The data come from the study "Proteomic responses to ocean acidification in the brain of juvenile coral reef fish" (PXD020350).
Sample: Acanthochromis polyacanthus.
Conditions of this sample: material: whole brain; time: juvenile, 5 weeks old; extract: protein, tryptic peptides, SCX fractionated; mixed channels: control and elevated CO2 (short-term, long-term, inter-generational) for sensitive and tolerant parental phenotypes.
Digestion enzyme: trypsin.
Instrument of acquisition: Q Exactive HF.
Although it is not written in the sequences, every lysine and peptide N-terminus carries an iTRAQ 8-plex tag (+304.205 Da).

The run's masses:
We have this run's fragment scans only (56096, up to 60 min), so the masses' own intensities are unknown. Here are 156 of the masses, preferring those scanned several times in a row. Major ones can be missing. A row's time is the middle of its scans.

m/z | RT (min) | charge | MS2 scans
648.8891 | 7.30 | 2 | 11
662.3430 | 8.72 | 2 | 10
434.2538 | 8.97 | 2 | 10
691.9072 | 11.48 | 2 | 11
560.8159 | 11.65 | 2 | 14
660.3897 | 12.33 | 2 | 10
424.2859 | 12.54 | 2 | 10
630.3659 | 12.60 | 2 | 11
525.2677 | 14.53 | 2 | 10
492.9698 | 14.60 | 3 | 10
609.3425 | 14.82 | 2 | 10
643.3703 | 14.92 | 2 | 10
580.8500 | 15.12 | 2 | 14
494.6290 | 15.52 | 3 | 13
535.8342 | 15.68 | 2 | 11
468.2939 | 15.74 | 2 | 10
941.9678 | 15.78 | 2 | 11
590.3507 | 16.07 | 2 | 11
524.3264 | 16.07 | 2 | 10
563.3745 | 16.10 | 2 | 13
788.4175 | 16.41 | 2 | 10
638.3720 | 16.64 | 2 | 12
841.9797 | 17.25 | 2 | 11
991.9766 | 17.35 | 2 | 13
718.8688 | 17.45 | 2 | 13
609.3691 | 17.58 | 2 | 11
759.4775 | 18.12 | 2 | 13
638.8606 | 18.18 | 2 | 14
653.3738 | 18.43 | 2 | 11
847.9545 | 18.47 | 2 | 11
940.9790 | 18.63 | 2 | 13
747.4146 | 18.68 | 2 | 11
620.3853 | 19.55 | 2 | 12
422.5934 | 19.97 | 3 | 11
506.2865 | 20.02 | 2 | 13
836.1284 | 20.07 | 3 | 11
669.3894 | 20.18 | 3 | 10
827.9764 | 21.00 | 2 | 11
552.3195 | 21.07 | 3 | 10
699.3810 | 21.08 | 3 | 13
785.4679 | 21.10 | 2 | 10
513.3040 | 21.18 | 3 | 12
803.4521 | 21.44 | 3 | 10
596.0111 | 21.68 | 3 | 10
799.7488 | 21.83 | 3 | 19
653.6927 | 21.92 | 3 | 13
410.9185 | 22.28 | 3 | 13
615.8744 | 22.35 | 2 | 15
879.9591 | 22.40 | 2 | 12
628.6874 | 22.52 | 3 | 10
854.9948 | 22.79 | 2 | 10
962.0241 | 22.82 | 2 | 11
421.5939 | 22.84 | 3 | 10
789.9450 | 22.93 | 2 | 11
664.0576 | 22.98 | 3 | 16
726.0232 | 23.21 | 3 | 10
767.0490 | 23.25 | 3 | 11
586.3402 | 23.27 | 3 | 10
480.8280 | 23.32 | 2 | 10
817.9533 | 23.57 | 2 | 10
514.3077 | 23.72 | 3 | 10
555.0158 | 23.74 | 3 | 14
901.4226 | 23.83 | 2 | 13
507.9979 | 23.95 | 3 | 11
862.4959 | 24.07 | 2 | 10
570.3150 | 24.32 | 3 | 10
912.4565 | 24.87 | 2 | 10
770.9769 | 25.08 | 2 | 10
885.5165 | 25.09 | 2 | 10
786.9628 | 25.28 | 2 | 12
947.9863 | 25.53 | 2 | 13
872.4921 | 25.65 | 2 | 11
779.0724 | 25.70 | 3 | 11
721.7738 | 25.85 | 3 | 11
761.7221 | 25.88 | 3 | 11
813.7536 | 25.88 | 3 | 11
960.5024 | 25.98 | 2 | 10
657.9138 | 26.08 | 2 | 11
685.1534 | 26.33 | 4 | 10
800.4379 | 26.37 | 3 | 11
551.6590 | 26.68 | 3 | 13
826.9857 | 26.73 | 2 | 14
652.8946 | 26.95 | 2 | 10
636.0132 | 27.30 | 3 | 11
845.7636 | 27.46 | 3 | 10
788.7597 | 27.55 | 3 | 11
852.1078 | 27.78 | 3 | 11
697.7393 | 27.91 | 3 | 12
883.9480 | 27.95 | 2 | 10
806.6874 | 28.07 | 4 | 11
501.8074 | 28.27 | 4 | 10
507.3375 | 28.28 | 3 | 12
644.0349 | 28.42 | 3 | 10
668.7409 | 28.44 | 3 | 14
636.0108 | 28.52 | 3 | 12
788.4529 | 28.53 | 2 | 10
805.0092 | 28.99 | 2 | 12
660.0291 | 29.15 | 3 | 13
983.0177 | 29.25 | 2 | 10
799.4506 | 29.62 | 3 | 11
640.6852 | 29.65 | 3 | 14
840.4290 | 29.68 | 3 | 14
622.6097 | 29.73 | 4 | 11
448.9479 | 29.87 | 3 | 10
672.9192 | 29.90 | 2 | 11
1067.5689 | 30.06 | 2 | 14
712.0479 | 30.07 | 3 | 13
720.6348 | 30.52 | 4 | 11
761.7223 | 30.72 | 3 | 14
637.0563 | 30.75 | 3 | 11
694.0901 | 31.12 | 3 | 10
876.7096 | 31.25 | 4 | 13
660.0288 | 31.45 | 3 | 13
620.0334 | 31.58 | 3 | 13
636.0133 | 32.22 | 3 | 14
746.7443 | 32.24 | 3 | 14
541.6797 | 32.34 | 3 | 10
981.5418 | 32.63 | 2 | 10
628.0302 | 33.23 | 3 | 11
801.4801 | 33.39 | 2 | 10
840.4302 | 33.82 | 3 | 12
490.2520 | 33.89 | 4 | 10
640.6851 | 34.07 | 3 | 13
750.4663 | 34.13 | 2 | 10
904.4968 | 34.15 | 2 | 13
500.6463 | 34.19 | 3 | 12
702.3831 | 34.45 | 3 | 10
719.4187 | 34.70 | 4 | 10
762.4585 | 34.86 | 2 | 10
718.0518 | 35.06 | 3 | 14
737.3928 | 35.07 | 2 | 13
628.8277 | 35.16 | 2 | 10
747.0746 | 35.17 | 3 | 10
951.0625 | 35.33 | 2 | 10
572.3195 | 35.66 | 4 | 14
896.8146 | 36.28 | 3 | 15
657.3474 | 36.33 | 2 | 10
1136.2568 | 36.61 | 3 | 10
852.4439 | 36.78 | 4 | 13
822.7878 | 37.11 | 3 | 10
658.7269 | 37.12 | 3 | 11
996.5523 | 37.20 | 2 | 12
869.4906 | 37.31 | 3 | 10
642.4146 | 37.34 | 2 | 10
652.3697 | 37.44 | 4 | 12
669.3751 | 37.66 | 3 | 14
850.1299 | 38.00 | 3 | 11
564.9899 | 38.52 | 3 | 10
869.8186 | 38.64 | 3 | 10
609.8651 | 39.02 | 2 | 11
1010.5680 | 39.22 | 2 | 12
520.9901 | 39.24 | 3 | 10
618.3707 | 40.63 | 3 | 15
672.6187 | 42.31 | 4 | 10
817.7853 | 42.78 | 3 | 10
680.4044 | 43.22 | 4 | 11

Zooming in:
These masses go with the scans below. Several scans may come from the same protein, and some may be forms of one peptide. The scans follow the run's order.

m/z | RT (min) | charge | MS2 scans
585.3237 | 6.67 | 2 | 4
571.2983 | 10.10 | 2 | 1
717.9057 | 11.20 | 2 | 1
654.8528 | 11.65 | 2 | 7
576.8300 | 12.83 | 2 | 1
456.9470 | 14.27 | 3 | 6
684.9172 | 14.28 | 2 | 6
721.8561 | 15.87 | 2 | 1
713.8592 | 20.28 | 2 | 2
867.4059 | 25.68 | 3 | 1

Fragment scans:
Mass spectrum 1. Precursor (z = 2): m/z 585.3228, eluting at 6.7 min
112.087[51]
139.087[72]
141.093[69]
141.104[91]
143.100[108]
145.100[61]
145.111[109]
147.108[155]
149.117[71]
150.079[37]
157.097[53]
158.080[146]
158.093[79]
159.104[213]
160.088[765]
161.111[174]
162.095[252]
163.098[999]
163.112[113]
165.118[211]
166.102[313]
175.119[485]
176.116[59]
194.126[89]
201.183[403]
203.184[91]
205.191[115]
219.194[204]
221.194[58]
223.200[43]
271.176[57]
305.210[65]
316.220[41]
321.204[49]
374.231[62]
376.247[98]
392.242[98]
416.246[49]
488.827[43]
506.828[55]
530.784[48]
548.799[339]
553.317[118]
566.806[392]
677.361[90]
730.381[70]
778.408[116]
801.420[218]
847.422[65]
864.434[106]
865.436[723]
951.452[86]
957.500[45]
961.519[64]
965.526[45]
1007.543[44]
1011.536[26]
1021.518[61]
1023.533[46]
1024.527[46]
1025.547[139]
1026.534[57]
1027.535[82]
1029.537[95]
Top candidate: STGSGSTLR
Match confidence: 90%
Ion assignments: y1 = 175.119; y8 = 778.408; b7-H2O = 864.434; b1 = 392.242; y7 = 677.361; y1-NH3 = 158.093; tag ion = 305.210; y2-NH3 = 271.176; R-NH3 immonium = 112.087

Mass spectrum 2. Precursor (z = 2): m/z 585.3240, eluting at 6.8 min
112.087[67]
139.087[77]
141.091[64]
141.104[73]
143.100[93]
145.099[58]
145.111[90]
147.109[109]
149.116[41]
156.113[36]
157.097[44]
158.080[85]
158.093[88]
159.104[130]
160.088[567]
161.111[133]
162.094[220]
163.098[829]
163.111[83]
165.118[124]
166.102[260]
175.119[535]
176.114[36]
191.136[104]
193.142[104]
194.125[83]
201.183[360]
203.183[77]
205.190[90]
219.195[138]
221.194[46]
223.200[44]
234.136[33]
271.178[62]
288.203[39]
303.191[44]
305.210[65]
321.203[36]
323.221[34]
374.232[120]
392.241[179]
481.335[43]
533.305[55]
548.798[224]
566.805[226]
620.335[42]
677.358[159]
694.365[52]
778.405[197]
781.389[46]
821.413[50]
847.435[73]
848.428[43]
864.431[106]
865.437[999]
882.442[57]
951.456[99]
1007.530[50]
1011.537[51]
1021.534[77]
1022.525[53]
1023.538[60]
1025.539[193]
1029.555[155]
The same precursor as scan 1 and at about the same time. Shared peaks include that scan's b1, y1, y7 and y8.
Top candidate: STGSGSTLR
Match confidence: 99%
Ion assignments: y1 = 175.119; y8 = 778.405; b1 = 392.241; y7 = 677.358; b7-H2O = 864.431; y1-NH3 = 158.093; R-NH3 immonium = 112.087; tag ion = 305.210; y2-NH3 = 271.178; b7 = 882.442; y5 = 533.305; b5 = 694.365; b6 = 781.389; y6 = 620.335; y2 = 288.203

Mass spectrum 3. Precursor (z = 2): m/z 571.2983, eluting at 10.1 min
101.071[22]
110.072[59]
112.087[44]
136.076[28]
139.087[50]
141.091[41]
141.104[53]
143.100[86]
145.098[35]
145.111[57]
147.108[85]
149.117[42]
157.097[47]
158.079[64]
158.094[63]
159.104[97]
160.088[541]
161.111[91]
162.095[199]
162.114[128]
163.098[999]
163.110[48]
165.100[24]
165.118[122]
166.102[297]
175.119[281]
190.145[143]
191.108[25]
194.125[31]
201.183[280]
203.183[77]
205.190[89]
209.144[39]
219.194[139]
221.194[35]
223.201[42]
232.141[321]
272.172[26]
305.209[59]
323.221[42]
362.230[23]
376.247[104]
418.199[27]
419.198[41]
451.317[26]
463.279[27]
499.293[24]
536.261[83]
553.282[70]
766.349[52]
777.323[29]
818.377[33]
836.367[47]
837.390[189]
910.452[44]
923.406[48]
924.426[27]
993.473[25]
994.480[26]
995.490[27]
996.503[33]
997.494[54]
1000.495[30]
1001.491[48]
Top candidate: ASGFQDGR
Match confidence: 90%
Ion assignments: y2 = 232.141; y1 = 175.119; b1 = 376.247; y1-NH3 = 158.094; tag ion = 305.209; y7 = 766.349; R-NH3 immonium = 112.087; b6 = 910.452; b2 = 463.279; Q immonium = 101.071

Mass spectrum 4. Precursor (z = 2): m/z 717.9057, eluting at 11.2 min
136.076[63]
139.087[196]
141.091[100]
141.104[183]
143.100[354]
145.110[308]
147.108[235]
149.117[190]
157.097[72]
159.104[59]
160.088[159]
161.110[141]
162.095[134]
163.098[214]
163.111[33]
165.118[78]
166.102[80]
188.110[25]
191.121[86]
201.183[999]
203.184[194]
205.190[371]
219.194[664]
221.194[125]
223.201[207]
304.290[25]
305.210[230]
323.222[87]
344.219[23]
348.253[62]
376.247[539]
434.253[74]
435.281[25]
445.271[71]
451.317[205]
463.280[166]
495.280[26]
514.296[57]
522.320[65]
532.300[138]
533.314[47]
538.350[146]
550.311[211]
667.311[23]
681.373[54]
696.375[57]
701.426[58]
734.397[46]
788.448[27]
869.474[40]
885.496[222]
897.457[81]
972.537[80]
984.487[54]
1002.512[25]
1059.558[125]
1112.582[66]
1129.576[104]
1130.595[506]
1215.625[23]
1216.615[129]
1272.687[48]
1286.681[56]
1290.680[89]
Top candidate: ASSPSYSK
Match confidence: 99%
Ion assignments: b1 = 376.247; tag ion = 305.210; y5 = 885.496; b3 = 550.311; y1 = 451.317; b2 = 463.280; y2 = 538.350; b3-H2O = 532.300; y7 = 1059.558; b6 = 897.457; y6 = 972.537; y5-H2O 2+ = 434.253; b2-H2O = 445.271; a3 = 522.320; Y immonium = 136.076; a1 = 348.253; b7 = 984.487; b5 = 734.397; y4 = 788.448; a2 = 435.281

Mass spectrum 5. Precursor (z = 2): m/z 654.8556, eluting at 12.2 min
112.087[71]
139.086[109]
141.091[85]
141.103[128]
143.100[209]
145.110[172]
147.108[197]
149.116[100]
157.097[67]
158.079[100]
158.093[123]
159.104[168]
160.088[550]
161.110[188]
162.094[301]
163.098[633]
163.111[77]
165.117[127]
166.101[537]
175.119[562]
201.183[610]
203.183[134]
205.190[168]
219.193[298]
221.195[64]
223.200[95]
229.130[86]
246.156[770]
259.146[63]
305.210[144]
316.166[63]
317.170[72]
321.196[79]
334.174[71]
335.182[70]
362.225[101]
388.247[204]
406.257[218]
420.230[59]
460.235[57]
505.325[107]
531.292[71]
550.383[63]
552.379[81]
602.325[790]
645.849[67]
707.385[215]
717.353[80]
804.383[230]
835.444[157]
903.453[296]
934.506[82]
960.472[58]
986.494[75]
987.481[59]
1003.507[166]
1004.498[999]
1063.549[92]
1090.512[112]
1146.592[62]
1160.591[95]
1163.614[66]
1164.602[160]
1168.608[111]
Top candidate: TVSDAGVEAR
Match confidence: 99%
Ion assignments: y6 = 602.325; y2 = 246.156; y1 = 175.119; y9 = 903.453; y8 = 804.383; b1 = 406.257; b4 = 707.385; b6 = 835.444; tag ion = 305.210; y1-NH3 = 158.093; b2 = 505.325; b8 = 1063.549; y2-NH3 = 229.130; b7 = 934.506; y7 = 717.353; R-NH3 immonium = 112.087; y5 = 531.292; parent-H2O 2+ = 645.849

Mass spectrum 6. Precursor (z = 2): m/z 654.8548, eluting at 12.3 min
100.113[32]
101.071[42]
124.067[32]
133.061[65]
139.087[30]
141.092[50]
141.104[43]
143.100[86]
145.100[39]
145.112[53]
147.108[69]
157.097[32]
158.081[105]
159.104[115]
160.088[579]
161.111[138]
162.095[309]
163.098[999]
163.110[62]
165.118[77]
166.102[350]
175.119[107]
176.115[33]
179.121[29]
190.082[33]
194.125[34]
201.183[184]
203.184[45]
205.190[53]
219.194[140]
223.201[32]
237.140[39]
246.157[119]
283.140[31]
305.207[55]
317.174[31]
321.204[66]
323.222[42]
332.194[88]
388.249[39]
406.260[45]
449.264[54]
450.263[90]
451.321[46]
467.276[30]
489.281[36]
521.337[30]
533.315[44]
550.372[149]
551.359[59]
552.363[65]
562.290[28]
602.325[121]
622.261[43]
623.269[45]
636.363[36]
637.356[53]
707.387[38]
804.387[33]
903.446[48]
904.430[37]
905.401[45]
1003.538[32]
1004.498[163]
Same precursor as scan 5 and at about the same time. Recurring here: scan 5's b1, b4, y1, y2, y6, y8 and y9.
Top candidate: TVSDAGVEAR
Match confidence: 90%
Ion assignments: y6 = 602.325; y2 = 246.157; y1 = 175.119; y9 = 903.446; b1 = 406.260; b4 = 707.387; y8 = 804.387

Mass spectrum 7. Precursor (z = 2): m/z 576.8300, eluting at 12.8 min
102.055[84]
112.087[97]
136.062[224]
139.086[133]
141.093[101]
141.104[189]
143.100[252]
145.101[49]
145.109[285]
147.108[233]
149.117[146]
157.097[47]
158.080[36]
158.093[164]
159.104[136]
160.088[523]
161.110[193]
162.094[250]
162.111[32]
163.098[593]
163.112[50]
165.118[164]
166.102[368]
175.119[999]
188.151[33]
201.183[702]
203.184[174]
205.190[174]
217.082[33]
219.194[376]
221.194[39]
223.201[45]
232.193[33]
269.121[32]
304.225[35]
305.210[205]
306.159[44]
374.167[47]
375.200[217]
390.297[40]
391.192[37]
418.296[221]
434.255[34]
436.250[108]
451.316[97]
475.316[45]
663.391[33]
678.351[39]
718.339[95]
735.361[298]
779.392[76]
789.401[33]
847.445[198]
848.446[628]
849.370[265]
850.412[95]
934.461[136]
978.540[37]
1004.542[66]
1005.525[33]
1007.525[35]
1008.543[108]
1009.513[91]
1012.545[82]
Top candidate: LGSTVSER
Match confidence: 98%
Ion assignments: y1 = 175.119; y7 = 735.361; b1 = 418.296; tag ion = 305.210; y1-NH3 = 158.093; R-NH3 immonium = 112.087; y7-NH3 = 718.339; E immonium = 102.055; y3-NH3 = 374.167; b2 = 475.316; a1 = 390.297; y3 = 391.192; b7 = 978.540; b4 = 663.391

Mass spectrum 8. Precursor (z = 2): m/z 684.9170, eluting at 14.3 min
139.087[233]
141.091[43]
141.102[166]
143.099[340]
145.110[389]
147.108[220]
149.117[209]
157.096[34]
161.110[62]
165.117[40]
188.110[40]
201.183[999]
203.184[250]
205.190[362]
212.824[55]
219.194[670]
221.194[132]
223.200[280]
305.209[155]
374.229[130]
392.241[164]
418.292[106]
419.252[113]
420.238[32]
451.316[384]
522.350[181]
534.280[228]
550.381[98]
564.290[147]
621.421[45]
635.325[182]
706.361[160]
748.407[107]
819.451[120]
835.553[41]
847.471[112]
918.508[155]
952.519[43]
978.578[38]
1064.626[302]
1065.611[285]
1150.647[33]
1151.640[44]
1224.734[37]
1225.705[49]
Top candidate: NDTIVAK
Match confidence: 99%
Ion assignments: y1 = 451.316; b2 = 534.280; b3 = 635.325; y2 = 522.350; b6 = 918.508; tag ion = 305.209; b1 = 419.252; b5 = 847.471; b4 = 748.407; y3 = 621.421; y5 = 835.553

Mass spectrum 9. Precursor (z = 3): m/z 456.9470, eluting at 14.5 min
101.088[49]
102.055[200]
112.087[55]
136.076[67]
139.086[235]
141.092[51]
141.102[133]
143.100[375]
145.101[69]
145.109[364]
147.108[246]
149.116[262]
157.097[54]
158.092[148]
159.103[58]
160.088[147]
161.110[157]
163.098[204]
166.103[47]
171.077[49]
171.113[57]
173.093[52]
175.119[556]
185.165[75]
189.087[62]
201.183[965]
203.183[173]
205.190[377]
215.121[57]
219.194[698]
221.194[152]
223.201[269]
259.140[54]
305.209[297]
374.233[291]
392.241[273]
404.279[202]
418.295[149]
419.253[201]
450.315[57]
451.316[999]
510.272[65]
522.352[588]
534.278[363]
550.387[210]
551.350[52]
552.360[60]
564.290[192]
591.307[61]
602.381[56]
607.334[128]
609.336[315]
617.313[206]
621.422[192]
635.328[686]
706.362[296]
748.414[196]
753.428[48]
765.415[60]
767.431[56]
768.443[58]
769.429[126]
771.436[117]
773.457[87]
Same neutral mass as scan 8, at another charge and at about the same time. Shared peaks include scan 8's b1, b2, b3, b4, y1, y2 and y3.
Top candidate: NDTIVAK
Match confidence: 99%
Ion assignments: y1 = 451.316; b3 = 635.328; y2 = 522.352; b2 = 534.278; tag ion = 305.209; b3-H2O = 617.313; b1 = 419.253; b4 = 748.414; y3 = 621.422; a3 = 607.334

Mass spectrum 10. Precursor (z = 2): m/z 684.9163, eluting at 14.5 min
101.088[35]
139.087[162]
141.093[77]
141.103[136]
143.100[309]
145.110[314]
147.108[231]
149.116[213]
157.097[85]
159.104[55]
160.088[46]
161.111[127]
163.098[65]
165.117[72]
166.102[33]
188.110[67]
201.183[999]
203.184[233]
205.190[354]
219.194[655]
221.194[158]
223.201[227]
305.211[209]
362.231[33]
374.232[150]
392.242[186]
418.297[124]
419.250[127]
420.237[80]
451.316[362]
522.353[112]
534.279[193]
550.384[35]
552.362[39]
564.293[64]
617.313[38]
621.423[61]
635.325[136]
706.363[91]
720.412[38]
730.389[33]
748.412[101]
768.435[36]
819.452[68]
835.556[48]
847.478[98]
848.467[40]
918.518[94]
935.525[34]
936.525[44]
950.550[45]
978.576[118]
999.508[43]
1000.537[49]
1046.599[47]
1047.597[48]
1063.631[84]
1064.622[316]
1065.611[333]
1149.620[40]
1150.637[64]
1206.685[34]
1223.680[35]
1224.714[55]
The same neutral mass as scan 9, at another charge and at about the same time. Shared peaks include that scan's b1, b2, b3, b4, y1, y2 and y3.
Top candidate: NDTIVAK
Match confidence: 99%
Ion assignments: y1 = 451.316; tag ion = 305.211; b2 = 534.279; b3 = 635.325; b1 = 419.250; y2 = 522.353; b4 = 748.412; b5 = 847.478; b6 = 918.518; y3 = 621.423; y5 = 835.556; b3-H2O = 617.313; a4 = 720.412

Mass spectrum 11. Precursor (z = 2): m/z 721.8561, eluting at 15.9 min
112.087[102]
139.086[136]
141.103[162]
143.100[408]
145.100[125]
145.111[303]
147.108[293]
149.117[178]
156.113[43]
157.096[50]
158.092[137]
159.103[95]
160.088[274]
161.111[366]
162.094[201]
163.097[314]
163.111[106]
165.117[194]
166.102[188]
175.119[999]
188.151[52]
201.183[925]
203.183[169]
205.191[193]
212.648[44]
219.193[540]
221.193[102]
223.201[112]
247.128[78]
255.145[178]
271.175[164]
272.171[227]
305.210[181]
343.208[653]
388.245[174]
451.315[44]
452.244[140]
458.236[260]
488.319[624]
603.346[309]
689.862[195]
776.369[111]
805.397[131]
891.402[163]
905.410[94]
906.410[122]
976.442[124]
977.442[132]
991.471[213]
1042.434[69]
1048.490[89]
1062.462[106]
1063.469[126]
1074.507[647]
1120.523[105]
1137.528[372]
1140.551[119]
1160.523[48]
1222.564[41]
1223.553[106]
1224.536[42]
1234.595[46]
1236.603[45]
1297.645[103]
Top candidate: M[Oxidation]GESDDSILR
Match confidence: 99%
Ion assignments: y1 = 175.119; y4 = 488.319; y5 = 603.346; y9 = 991.471; parent-CH4SO 2+ = 689.862; y2-NH3 = 271.175; b6-CH4SO = 891.402; b1 = 452.244; y1-NH3 = 158.092; y7 = 805.397; b5-CH4SO = 776.369; R-NH3 immonium = 112.087; b7 = 1042.434

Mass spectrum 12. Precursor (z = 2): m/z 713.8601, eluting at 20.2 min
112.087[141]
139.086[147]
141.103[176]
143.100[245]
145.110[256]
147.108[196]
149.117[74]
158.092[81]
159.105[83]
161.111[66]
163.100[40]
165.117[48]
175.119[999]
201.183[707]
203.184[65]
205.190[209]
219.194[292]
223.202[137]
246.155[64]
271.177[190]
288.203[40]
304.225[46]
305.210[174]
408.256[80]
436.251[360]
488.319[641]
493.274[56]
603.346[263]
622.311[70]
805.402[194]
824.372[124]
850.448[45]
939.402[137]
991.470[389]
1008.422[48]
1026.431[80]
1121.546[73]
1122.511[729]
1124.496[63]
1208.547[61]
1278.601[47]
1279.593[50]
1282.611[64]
Against scan 11, this peptide measures about 15.99 Da lighter. Recurring here: scan 11's y1, y4, y5, y7 and y9. Moved by the same mass: scan 11's b1 to 436.251, b7 to 1026.431.
Top candidate: MGESDDSILR
Match confidence: 99%
Ion assignments: y1 = 175.119; y4 = 488.319; y9 = 991.470; b1 = 436.251; y5 = 603.346; y7 = 805.402; y2-NH3 = 271.177; tag ion = 305.210; R-NH3 immonium = 112.087; b6 = 939.402; b5 = 824.372; y1-NH3 = 158.092; b7 = 1026.431; a1 = 408.256; b3 = 622.311; b2 = 493.274; b7-H2O = 1008.422; y2 = 288.203

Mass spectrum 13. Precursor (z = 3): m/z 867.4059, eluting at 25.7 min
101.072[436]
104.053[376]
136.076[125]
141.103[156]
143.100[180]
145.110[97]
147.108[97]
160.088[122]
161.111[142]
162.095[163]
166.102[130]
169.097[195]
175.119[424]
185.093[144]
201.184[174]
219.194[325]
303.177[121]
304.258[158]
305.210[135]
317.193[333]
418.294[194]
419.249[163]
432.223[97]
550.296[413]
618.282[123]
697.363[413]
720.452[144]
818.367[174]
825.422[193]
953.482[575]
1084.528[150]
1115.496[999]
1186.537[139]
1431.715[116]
Top candidate: NMFQQMQTTAPAEAEGEDAAR
Match confidence: 99%
Ion assignments: y11 = 1115.496; b5 = 953.482; Q immonium = 101.072; y1 = 175.119; b2 = 550.296; b3 = 697.363; M immonium = 104.053; y3 = 317.193; internal AP = 169.097; b4 = 825.422; y8 = 818.367; b1 = 419.249; internal AP-CO = 141.103; b6 = 1084.528; y12 = 1186.537; tag ion = 305.210; y6 = 618.282; y4 = 432.223

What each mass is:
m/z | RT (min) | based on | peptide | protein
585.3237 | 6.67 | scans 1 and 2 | STGSGSTLR | Protein phosphatase 1, regulatory subunit 9Bb (A0A3Q1G3Q6)
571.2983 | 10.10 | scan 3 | ASGFQDGR | Protein phosphatase 1, regulatory subunit 9Bb (A0A3Q1G3Q6)
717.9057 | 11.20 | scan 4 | ASSPSYSK | Protein phosphatase 1, regulatory subunit 9Bb (A0A3Q1G3Q6)
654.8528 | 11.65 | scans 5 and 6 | TVSDAGVEAR | Protein phosphatase 1, regulatory subunit 9Bb (A0A3Q1G3Q6)
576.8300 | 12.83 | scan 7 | LGSTVSER | Protein phosphatase 1, regulatory subunit 9Bb (A0A3Q1G3Q6)
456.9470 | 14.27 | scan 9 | NDTIVAK | 40S ribosomal protein S21 (A0A3Q1EIM8)
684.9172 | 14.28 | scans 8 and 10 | NDTIVAK | 40S ribosomal protein S21 (A0A3Q1EIM8)
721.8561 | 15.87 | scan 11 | M[Oxidation]GESDDSILR | 40S ribosomal protein S21 (A0A3Q1EIM8)
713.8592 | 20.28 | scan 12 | MGESDDSILR | 40S ribosomal protein S21 (A0A3Q1EIM8)
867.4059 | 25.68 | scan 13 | NMFQQMQTTAPAEAEGEDAAR | Protein phosphatase 1, regulatory subunit 9Bb (A0A3Q1G3Q6)

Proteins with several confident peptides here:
- Scans 1, 2, 3, 4, 5, 6, 7 and 13: 6 peptides of Protein phosphatase 1, regulatory subunit 9Bb (A0A3Q1G3Q6). These scans cover residues 10-18, 64-84, 112-119, 134-141, 173-180 and 311-320 of its 787 residues.
- Scans 8, 9, 10, 11 and 12: 2 peptides of 40S ribosomal protein S21 (A0A3Q1EIM8). These scans cover residues 62-71 and 75-81 of its 83 residues.